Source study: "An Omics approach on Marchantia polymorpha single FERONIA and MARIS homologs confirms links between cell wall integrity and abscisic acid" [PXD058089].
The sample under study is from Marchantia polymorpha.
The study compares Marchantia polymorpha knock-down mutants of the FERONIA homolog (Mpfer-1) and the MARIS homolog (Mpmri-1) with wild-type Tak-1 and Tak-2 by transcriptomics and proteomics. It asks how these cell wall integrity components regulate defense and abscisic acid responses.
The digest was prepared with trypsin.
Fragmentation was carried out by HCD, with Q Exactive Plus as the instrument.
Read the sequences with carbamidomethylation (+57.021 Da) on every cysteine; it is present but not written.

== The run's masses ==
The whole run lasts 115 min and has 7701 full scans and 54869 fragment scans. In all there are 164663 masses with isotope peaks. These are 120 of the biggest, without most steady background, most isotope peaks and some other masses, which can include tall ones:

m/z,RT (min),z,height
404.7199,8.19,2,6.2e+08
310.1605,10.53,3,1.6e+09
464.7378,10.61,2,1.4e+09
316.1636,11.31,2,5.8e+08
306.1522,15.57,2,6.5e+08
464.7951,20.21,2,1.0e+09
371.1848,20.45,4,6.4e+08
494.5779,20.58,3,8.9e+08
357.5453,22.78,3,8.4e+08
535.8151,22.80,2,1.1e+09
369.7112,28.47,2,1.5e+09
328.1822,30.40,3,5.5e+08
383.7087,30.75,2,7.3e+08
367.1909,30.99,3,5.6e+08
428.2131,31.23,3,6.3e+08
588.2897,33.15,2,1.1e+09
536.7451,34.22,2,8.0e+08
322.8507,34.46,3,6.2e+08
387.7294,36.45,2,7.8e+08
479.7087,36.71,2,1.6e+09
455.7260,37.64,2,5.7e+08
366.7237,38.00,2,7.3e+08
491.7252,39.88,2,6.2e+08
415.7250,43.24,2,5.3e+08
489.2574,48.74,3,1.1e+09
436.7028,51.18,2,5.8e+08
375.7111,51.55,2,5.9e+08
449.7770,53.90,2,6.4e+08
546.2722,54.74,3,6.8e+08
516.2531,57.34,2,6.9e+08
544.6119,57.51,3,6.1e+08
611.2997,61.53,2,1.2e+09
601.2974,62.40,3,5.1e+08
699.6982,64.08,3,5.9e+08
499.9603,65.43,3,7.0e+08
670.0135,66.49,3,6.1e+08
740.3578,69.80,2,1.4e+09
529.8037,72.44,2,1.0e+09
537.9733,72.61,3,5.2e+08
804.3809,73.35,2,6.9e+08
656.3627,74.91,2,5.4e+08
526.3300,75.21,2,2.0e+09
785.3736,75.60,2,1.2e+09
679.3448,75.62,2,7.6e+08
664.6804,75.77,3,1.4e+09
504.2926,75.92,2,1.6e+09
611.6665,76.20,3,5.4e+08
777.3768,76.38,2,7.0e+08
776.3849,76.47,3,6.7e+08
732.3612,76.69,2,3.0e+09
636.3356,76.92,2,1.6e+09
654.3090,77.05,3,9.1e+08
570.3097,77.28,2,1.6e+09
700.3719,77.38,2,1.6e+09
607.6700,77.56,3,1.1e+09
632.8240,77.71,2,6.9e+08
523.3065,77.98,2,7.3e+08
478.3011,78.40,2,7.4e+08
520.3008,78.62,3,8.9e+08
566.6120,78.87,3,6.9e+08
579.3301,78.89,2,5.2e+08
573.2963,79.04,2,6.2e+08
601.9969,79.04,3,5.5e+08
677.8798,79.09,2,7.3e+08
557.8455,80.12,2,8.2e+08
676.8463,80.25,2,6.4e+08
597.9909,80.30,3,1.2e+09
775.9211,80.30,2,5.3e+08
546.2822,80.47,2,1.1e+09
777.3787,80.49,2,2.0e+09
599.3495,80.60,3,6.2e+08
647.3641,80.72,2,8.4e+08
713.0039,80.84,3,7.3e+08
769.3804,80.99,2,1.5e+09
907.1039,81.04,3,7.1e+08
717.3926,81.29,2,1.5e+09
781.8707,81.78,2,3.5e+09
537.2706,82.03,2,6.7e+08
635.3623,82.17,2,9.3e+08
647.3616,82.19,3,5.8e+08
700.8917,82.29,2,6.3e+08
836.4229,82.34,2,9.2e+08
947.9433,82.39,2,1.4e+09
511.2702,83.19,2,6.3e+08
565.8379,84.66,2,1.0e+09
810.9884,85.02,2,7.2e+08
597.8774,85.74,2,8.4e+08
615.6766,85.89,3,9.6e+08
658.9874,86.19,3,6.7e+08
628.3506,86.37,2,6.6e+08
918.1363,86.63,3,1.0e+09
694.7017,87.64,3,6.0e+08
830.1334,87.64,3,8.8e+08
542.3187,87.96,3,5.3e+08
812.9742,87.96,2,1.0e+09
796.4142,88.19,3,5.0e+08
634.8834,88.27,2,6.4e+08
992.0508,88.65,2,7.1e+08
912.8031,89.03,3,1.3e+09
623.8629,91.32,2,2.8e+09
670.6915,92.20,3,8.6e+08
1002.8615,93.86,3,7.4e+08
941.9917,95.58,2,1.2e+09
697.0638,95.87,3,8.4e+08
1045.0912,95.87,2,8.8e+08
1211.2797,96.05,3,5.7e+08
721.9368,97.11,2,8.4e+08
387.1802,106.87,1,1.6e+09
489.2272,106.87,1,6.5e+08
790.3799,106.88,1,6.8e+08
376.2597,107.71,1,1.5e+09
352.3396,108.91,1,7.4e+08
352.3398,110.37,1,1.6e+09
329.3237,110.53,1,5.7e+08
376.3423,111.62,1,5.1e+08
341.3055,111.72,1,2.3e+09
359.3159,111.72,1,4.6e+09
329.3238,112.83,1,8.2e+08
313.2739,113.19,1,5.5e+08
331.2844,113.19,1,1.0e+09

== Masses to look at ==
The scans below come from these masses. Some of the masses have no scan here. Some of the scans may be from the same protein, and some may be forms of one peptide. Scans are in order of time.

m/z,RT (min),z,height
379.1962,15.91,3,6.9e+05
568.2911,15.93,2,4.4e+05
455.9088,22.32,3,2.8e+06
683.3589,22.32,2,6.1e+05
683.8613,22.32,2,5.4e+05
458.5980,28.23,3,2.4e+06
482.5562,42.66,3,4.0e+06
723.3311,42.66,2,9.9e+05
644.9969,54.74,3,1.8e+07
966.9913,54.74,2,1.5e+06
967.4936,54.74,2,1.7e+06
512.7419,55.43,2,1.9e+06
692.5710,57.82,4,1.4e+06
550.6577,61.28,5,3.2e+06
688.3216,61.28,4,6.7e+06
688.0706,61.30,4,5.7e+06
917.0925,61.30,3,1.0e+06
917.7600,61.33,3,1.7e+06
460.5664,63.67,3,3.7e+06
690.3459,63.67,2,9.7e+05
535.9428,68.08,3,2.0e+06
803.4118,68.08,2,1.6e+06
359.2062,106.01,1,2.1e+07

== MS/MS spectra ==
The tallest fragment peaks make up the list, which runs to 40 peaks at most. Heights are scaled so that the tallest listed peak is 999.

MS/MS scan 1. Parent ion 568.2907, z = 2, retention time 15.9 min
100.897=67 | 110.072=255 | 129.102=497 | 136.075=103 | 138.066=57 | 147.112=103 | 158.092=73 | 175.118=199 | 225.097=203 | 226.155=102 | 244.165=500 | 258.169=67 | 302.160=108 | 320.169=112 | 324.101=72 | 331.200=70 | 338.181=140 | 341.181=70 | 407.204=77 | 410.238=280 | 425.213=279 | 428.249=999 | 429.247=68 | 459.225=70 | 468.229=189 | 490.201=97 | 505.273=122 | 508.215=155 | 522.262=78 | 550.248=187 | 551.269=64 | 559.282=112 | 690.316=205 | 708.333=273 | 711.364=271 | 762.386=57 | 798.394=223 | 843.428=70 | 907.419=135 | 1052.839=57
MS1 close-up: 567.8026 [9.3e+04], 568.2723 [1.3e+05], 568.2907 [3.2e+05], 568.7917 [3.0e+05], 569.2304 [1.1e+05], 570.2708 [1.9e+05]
What it could be: {"LSHSPADPSPK": "99%"}
Source protein: Uncharacterized protein (AXG93_938s1040, A0A176VRJ9)
Peak labels:
110.072: immonium H
129.102: y(1)-H2O
147.112: y(1)
225.097: internal-SH
226.155: y(2)-H2O
244.165: y(2)
320.169: b(3)-H2O
331.200: y(3)
338.181: b(3)
407.204: b(4)-H2O
410.238: y(4)-H2O
425.213: b(4)
428.249: y(4)
459.225: y(9)-H2O²⁺
468.229: y(9)²⁺
522.262: b(5)
559.282: precursor-H2O²⁺
690.316: b(7)-H2O
708.333: b(7)
711.364: y(7)
798.394: y(8)

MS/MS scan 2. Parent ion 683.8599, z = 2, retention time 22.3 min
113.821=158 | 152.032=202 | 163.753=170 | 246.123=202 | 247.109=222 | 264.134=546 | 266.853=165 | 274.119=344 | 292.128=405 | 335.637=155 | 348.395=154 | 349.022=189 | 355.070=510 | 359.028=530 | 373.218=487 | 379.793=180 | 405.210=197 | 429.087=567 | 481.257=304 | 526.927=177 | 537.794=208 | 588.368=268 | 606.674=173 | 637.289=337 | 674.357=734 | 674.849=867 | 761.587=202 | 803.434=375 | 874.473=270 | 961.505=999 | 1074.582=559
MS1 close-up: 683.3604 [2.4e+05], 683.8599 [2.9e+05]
What it could be: {"QYISASSQKPTR at M+1": "85%"}
Source protein: Uncharacterized protein (AXG93_1440s1200, A0A176W1X5)
Peak labels:
264.134: a(2)
274.119: b(2)-H2O
292.128: b(2)
373.218: y(3)
405.210: b(3)
481.257: y(9)²⁺
537.794: y(10)²⁺
674.357: precursor-H2O²⁺
674.849: precursor-NH3²⁺
803.434: y(7)
874.473: y(8)
961.505: y(9)
1074.582: y(10)

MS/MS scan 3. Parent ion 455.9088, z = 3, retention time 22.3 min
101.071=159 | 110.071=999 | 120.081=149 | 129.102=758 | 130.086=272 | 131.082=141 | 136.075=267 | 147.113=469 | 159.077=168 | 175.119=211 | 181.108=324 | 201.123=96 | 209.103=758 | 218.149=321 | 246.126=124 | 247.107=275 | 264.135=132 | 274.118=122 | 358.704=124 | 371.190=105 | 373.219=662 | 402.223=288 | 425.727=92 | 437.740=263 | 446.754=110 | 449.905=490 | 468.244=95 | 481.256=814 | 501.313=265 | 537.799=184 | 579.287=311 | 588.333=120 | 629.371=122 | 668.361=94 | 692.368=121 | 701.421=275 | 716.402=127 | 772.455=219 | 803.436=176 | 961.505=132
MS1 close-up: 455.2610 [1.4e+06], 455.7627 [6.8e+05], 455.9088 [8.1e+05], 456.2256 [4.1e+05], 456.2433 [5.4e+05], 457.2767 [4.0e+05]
What it could be: {"QYISASSQKPTR": "99%"}
Source protein: Uncharacterized protein (AXG93_1440s1200, A0A176W1X5)
Peak labels:
101.071: a(1)
131.082: internal-SA-CO
136.075: immonium Y
159.077: internal-SA
175.119: y(1)
201.123: internal-IS
264.135: a(2)
274.118: b(2)-H2O
358.704: y(6)²⁺
373.219: y(3)
402.223: y(7)²⁺
437.740: y(8)²⁺
449.905: precursor-H2O³⁺
481.256: y(9)²⁺
501.313: y(4)
537.799: y(10)²⁺
629.371: y(5)
716.402: y(6)
803.436: y(7)
961.505: y(9)
Probably mixed in: HAIGEALAK/2 at m/z 455.26, with y(1) 147.113, b(2) 209.103, y(2) 218.149, b(6) 579.287, y(6) 588.333, b(7) 692.368, y(7) 701.421, y(8) 772.455

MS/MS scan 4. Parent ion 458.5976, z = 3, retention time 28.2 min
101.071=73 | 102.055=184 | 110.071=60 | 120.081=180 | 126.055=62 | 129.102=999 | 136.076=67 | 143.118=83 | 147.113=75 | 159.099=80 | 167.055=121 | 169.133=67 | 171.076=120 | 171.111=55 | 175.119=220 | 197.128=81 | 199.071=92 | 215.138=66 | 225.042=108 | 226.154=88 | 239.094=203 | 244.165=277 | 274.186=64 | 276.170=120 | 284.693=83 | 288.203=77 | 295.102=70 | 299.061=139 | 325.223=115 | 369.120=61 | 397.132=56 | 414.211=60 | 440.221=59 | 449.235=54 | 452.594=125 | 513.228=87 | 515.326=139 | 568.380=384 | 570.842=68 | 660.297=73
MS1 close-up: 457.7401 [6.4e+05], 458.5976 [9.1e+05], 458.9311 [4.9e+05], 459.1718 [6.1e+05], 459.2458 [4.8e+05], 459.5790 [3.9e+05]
What it could be: {"QSESVFKPVKPK": "90%"}
Source protein: Low-temperature-induced 65 kDa protein (AXG93_1921s1000, A0A176WLX3)
Peak labels:
101.071: a(1)
102.055: immonium E
120.081: immonium F
129.102: y(1)-H2O
147.113: y(1)
199.071: b(2)-NH3
226.154: y(2)-H2O
244.165: y(2)
284.693: y(5)²⁺
325.223: internal-KPV
452.594: precursor-H2O³⁺
513.228: b(5)-H2O
515.326: y(9)²⁺
568.380: y(5)
570.842: y(10)-H2O²⁺
660.297: b(6)-H2O

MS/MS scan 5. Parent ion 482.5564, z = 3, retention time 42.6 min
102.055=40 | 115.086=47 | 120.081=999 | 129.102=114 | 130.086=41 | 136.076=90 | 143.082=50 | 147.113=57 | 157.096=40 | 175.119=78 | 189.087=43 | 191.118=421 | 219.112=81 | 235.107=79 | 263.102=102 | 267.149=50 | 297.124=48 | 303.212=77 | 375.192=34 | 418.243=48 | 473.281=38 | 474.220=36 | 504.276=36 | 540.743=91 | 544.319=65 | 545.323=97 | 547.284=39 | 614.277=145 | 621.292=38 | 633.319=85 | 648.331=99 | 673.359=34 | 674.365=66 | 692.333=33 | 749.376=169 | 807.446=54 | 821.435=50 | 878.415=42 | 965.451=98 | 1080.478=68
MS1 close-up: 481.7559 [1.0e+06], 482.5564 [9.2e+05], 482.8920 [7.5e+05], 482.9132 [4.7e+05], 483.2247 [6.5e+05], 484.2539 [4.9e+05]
What it could be: {"AFFDSETTEDRK": "99%"}
Source protein: Low-temperature-induced 65 kDa protein (AXG93_1921s1000, A0A176WLX3)
Peak labels:
102.055: immonium E
120.081: immonium F
129.102: y(1)-H2O
130.086: y(1)-NH3
147.113: y(1)
191.118: a(2)
219.112: b(2)
235.107: internal-FD-CO
263.102: internal-FD
303.212: y(2)
375.192: y(6)²⁺
418.243: y(3)
474.220: y(8)-H2O²⁺
540.743: y(9)²⁺
547.284: y(4)
614.277: y(10)²⁺
648.331: y(5)
749.376: y(6)
878.415: y(7)
965.451: y(8)
1080.478: y(9)

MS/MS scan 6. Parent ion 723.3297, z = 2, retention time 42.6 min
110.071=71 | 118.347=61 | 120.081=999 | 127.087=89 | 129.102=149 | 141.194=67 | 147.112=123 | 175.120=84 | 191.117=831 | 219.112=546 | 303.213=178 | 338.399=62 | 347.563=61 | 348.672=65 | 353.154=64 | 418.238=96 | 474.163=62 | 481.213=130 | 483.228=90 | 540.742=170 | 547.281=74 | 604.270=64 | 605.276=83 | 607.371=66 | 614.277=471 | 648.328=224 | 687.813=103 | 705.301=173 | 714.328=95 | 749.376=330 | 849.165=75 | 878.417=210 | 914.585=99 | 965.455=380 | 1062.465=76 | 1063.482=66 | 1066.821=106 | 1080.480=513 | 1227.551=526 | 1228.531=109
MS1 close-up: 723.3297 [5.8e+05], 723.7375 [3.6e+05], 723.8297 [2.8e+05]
The same neutral mass as scan 5, in a different charge state and at about the same time. Shared peaks include scan 5's y(4), y(5), y(6), y(7), y(8), y(9), y(9)²⁺ and y(10)²⁺.
What it could be: {"AFFDSETTEDRK": "99%"}
Source protein: Low-temperature-induced 65 kDa protein (AXG93_1921s1000, A0A176WLX3)
Peak labels:
120.081: immonium F
129.102: y(1)-H2O
147.112: y(1)
191.117: a(2)
219.112: b(2)
303.213: y(2)
418.238: y(3)
481.213: b(4)
483.228: y(8)²⁺
540.742: y(9)²⁺
547.281: y(4)
605.276: y(10)-H2O²⁺
614.277: y(10)²⁺
648.328: y(5)
687.813: y(11)²⁺
714.328: precursor-H2O²⁺
749.376: y(6)
878.417: y(7)
965.455: y(8)
1062.465: y(9)-H2O
1080.480: y(9)
1227.551: y(10)

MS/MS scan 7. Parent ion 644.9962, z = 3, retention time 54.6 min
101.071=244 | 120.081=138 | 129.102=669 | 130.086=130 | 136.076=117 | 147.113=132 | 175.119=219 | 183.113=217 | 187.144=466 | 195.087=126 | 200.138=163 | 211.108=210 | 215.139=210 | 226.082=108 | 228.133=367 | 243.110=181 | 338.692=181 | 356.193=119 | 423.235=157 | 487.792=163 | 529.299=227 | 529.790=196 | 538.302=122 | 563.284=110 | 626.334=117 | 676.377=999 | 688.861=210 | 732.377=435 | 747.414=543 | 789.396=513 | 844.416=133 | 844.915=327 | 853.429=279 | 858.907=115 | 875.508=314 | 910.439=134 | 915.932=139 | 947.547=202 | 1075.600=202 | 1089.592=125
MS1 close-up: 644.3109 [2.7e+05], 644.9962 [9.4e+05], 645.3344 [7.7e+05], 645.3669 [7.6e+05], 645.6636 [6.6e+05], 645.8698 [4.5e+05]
What it could be: {"LNQNSSAEDVKAPGVFTR": "99%"}
Source protein: Low-temperature-induced 65 kDa protein (AXG93_1921s1000, A0A176WLX3)
Peak labels:
101.071: immonium Q
120.081: immonium F
175.119: y(1)
200.138: a(2)
211.108: b(2)-NH3
228.133: b(2)
243.110: internal-NQ
338.692: y(6)²⁺
356.193: b(3)
423.235: y(3)
487.792: y(9)²⁺
676.377: y(6)
688.861: y(13)²⁺
732.377: y(14)²⁺
747.414: y(7)
789.396: y(15)²⁺
844.416: y(16)-H2O²⁺
844.915: y(16)-NH3²⁺
853.429: y(16)²⁺
875.508: y(8)

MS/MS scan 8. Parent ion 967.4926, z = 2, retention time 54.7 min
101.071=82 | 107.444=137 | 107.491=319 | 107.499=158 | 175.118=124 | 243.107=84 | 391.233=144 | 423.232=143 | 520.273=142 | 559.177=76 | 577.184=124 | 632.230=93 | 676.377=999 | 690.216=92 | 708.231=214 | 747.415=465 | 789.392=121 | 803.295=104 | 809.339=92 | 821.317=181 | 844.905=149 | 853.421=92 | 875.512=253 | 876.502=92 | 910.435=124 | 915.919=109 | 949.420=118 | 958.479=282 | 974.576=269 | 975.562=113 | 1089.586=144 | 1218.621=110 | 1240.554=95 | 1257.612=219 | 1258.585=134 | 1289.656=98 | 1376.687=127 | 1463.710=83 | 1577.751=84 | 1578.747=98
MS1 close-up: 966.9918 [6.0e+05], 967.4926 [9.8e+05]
What it could be: {"LNQNSSAEDVKAPGVFTR at M+1": "98%"}
Source protein: Low-temperature-induced 65 kDa protein (AXG93_1921s1000, A0A176WLX3)
Peak labels:
101.071: immonium Q
175.118: y(1)
243.107: internal-NQ
423.232: y(3)
676.377: y(6)
747.415: y(7)
789.392: y(15)²⁺
844.905: y(16)-NH3²⁺
853.421: y(16)²⁺
875.512: y(8)
910.435: y(17)²⁺
958.479: precursor-NH3²⁺
974.576: y(9)
1089.586: y(10)
1218.621: y(11)
1240.554: b(12)-NH3
1257.612: b(12)
1289.656: y(12)
1376.687: y(13)
1577.751: y(15)
1578.747: y(15) 13C

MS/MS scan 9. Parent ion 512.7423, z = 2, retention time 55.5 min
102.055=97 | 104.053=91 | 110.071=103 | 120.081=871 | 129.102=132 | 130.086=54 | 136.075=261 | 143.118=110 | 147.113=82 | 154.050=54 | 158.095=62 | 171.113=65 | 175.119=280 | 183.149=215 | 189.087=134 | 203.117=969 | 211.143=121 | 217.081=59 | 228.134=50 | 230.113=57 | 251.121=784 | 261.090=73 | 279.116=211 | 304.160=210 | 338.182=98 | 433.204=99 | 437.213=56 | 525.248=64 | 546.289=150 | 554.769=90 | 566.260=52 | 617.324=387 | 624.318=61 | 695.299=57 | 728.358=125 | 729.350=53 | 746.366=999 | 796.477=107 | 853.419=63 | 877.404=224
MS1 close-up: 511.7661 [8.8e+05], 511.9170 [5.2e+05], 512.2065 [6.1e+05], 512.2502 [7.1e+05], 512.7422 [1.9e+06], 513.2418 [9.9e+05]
What it could be: {"FMEALEER": "99%"}
Source protein: Uncharacterized protein (AXG93_1440s1200, A0A176W1X5)
Peak labels:
102.055: immonium E
104.053: immonium M
120.081: immonium F
175.119: y(1)
251.121: a(2)
261.090: internal-ME
279.116: b(2)
304.160: y(2)
433.204: y(3)
546.289: y(4)
617.324: y(5)
728.358: y(6)-H2O
746.366: y(6)
877.404: y(7)

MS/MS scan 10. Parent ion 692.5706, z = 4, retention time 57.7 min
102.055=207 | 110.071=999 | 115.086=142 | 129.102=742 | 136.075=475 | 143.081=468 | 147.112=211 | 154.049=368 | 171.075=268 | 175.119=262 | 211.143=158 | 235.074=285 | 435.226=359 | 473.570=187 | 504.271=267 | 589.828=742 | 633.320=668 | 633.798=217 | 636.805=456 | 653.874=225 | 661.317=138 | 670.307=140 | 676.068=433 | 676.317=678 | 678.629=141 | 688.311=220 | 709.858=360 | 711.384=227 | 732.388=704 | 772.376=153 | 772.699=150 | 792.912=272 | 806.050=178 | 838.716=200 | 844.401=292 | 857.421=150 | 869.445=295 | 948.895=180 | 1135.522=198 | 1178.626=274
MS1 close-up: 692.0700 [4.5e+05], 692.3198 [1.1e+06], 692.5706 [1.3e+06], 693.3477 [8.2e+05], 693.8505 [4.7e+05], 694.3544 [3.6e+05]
What it could be: {"SM(+15.99)DTKDDENEYDKPIVHVESIER at M+2": "98%"}
Source protein: Low-temperature-induced 65 kDa protein (AXG93_1921s1000, A0A176WLX3)
Peak labels:
102.055: immonium E
110.071: immonium H
136.075: immonium Y
171.075: b(2)-CH4SO
175.119: y(1)
211.143: internal-PI
235.074: b(2)
435.226: y(7)²⁺
504.271: y(4)
589.828: y(10)²⁺
633.320: y(5)
653.874: y(11)²⁺
670.307: y(22)⁴⁺
676.068: precursor-CH4SO⁴⁺
676.317: precursor-CH4SO⁴⁺ 13C
678.629: b(17)³⁺
711.384: y(12)²⁺
732.388: y(6)
772.376: y(19)³⁺
792.912: y(13)²⁺
806.050: y(20)³⁺
844.401: y(21)³⁺
869.445: y(7)
948.895: b(16)²⁺

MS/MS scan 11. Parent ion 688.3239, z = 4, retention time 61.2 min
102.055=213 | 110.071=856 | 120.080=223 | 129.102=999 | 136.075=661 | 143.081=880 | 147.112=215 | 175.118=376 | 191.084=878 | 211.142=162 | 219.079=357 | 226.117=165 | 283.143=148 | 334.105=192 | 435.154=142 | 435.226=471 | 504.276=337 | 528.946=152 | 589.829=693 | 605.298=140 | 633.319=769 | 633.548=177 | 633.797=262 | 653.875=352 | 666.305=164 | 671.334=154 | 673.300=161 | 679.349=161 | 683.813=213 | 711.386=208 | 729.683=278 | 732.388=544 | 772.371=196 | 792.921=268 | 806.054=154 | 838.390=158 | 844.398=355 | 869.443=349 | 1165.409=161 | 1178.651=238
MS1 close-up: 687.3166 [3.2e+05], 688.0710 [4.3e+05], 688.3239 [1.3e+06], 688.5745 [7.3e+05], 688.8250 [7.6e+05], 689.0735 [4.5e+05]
What it could be: {"SMDTKDDENEYDKPIVHVESIER at M+1": "98%"}
Source protein: Low-temperature-induced 65 kDa protein (AXG93_1921s1000, A0A176WLX3)
Peak labels:
102.055: immonium E
110.071: immonium H
136.075: immonium Y
175.118: y(1)
191.084: a(2)
211.142: internal-PI
219.079: b(2)
334.105: b(3)
435.154: b(4)
435.226: y(7)²⁺
504.276: y(4)
528.946: y(13)³⁺
589.829: y(10)²⁺
633.319: y(5)
633.548: y(21)⁴⁺
633.797: y(21)⁴⁺ 13C
653.875: y(11)²⁺
673.300: b(17)³⁺
683.813: precursor-NH3⁴⁺
711.386: y(12)²⁺
729.683: y(18)³⁺
732.388: y(6)
772.371: y(19)³⁺
792.921: y(13)²⁺
806.054: y(20)³⁺
844.398: y(21)³⁺
869.443: y(7)
1178.651: y(10)

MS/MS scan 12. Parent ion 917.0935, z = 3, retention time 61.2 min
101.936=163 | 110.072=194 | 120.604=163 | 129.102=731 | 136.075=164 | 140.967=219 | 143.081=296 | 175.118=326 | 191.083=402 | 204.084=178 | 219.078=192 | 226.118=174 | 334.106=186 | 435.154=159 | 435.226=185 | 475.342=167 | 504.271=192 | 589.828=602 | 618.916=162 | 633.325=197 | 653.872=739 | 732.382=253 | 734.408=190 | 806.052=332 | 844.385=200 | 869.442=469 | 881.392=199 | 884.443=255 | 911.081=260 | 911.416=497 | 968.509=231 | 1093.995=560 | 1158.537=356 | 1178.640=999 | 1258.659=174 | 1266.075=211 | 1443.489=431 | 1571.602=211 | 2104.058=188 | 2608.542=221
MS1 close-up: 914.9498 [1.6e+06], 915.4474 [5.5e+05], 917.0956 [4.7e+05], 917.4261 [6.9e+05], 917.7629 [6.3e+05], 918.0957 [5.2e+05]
What it could be: {"SMDTKDDENEYDKPIVHVESIER": "99%"}
Source protein: Low-temperature-induced 65 kDa protein (AXG93_1921s1000, A0A176WLX3)
Peak labels:
110.072: immonium H
136.075: immonium Y
175.118: y(1)
191.083: a(2)
219.078: b(2)
334.106: b(3)
435.154: b(4)
435.226: y(7)²⁺
504.271: y(4)
589.828: y(10)²⁺
633.325: y(5)
653.872: y(11)²⁺
732.382: y(6)
806.052: y(20)³⁺
869.442: y(7)
911.081: precursor-H2O³⁺
911.416: precursor-NH3³⁺
968.509: y(8)
1093.995: y(18)²⁺
1178.640: y(10)
1266.075: y(21)²⁺
1443.489: b(12)
1571.602: b(13)

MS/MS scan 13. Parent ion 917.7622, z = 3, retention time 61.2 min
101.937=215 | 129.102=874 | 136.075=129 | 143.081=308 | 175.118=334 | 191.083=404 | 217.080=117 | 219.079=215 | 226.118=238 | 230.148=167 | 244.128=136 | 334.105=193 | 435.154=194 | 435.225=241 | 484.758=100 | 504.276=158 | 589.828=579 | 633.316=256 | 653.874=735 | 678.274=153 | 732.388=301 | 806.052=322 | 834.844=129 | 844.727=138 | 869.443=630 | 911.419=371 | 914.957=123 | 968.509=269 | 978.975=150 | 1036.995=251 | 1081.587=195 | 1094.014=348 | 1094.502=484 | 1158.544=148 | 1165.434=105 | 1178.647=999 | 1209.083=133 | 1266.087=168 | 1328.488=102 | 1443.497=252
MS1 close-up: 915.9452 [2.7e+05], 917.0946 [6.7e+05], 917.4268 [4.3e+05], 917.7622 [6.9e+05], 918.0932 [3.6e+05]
What it could be: {"SMDTKDDENEYDKPIVHVESIER at M+2": "99%"}
Source protein: Low-temperature-induced 65 kDa protein (AXG93_1921s1000, A0A176WLX3)
Peak labels:
136.075: immonium Y
175.118: y(1)
191.083: a(2)
217.080: internal-DT
219.079: b(2)
230.148: internal-TK
244.128: y(4)-NH3²⁺
334.105: b(3)
435.154: b(4)
435.225: y(7)²⁺
484.758: y(8)²⁺
504.276: y(4)
589.828: y(10)²⁺
633.316: y(5)
653.874: y(11)²⁺
678.274: b(6)
732.388: y(6)
806.052: y(20)³⁺
834.844: b(14)²⁺
869.443: y(7)
911.419: precursor-NH3³⁺
968.509: y(8)
978.975: y(16)²⁺
1081.587: y(9)
1094.014: y(18)²⁺
1165.434: b(10)
1178.647: y(10)
1266.087: y(21)²⁺
1328.488: b(11)
1443.497: b(12)

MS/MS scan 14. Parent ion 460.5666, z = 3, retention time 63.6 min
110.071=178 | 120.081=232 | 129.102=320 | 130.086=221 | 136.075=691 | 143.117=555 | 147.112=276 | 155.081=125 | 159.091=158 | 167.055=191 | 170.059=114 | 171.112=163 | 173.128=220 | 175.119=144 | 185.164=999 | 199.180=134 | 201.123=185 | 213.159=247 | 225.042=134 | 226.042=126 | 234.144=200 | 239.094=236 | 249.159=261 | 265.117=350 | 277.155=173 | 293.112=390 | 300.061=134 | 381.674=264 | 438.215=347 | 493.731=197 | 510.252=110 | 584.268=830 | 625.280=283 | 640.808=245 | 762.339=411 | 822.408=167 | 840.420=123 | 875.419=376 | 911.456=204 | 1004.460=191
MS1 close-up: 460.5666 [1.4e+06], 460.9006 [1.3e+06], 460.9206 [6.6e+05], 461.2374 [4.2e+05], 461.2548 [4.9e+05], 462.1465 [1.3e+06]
What it could be: {"VLYELHDEFSK": "99%"}
Source protein: Uncharacterized protein (AXG93_1440s1200, A0A176W1X5)
Peak labels:
110.071: immonium H
120.081: immonium F
129.102: y(1)-H2O
130.086: y(1)-NH3
136.075: immonium Y
147.112: y(1)
185.164: a(2)
213.159: b(2)
234.144: y(2)
249.159: internal-LY-CO
265.117: internal-YE-CO
277.155: internal-LY
293.112: internal-YE
381.674: y(6)²⁺
438.215: y(7)²⁺
493.731: y(8)-H2O²⁺
510.252: y(4)
584.268: y(9)²⁺
625.280: y(5)
640.808: y(10)²⁺
762.339: y(6)
875.419: y(7)
1004.460: y(8)

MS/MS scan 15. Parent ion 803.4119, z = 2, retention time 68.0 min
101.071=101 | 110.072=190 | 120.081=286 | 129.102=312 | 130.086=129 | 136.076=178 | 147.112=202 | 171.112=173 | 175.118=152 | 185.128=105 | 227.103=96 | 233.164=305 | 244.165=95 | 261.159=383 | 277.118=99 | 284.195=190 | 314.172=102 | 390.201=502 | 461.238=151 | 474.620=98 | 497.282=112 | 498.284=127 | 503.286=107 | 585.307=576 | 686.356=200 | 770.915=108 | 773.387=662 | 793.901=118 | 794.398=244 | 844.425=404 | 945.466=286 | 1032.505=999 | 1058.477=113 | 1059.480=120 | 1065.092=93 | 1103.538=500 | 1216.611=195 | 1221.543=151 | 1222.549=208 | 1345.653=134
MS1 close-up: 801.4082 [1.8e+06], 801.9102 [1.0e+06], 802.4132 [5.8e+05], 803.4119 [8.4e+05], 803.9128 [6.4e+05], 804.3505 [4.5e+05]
What it could be: {"LFELASTASTPQANR": "99%"}
Source protein: Uncharacterized protein (AXG93_1440s1200, A0A176W1X5)
Peak labels:
101.071: immonium Q
120.081: immonium F
175.118: y(1)
185.128: internal-LA
233.164: a(2)
261.159: b(2)
277.118: internal-FE
314.172: internal-ELA
390.201: b(3)
461.238: internal-FELA
503.286: b(4)
585.307: y(5)
686.356: y(6)
773.387: y(7)
844.425: y(8)
945.466: y(9)
1032.505: y(10)
1103.538: y(11)
1345.653: y(13)

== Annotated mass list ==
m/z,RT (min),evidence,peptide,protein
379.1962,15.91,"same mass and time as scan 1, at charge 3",LSHSPADPSPK,Uncharacterized protein (A0A176VRJ9)
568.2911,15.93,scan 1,LSHSPADPSPK,Uncharacterized protein (A0A176VRJ9)
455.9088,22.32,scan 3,QYISASSQKPTR,Uncharacterized protein (A0A176W1X5)
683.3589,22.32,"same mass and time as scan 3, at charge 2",QYISASSQKPTR,Uncharacterized protein (A0A176W1X5)
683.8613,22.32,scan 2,QYISASSQKPTR at M+1,Uncharacterized protein (A0A176W1X5)
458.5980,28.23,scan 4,QSESVFKPVKPK,Low-temperature-induced 65 kDa protein (A0A176WLX3)
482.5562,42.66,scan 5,AFFDSETTEDRK,Low-temperature-induced 65 kDa protein (A0A176WLX3)
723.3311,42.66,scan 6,AFFDSETTEDRK,Low-temperature-induced 65 kDa protein (A0A176WLX3)
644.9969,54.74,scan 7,LNQNSSAEDVKAPGVFTR,Low-temperature-induced 65 kDa protein (A0A176WLX3)
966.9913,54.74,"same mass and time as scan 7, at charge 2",LNQNSSAEDVKAPGVFTR,Low-temperature-induced 65 kDa protein (A0A176WLX3)
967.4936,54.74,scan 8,LNQNSSAEDVKAPGVFTR at M+1,Low-temperature-induced 65 kDa protein (A0A176WLX3)
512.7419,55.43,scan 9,FMEALEER,Uncharacterized protein (A0A176W1X5)
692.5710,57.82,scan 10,SM(+15.99)DTKDDENEYDKPIVHVESIER at M+2,Low-temperature-induced 65 kDa protein (A0A176WLX3)
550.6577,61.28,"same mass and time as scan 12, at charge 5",SMDTKDDENEYDKPIVHVESIER,Low-temperature-induced 65 kDa protein (A0A176WLX3)
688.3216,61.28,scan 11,SMDTKDDENEYDKPIVHVESIER at M+1,Low-temperature-induced 65 kDa protein (A0A176WLX3)
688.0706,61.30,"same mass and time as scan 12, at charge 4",SMDTKDDENEYDKPIVHVESIER,Low-temperature-induced 65 kDa protein (A0A176WLX3)
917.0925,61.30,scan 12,SMDTKDDENEYDKPIVHVESIER,Low-temperature-induced 65 kDa protein (A0A176WLX3)
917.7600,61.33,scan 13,SMDTKDDENEYDKPIVHVESIER at M+2,Low-temperature-induced 65 kDa protein (A0A176WLX3)
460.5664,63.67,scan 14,VLYELHDEFSK,Uncharacterized protein (A0A176W1X5)
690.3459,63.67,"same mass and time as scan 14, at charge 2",VLYELHDEFSK,Uncharacterized protein (A0A176W1X5)
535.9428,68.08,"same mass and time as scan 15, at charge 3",LFELASTASTPQANR,Uncharacterized protein (A0A176W1X5)
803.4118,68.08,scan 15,LFELASTASTPQANR,Uncharacterized protein (A0A176W1X5)
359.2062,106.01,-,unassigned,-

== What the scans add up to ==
- Scans 2, 3, 9, 14 and 15: 4 peptides of Uncharacterized protein (AXG93_1440s1200, A0A176W1X5). These scans cover residues 181-188, 292-306, 308-318 and 659-670 of its 681 residues.
- Scans 4, 5, 6, 7, 8, 10, 11, 12 and 13: 4 peptides of Low-temperature-induced 65 kDa protein (AXG93_1921s1000, A0A176WLX3). These scans cover residues 10-32, 175-186, 222-233 and 248-265 of its 321 residues.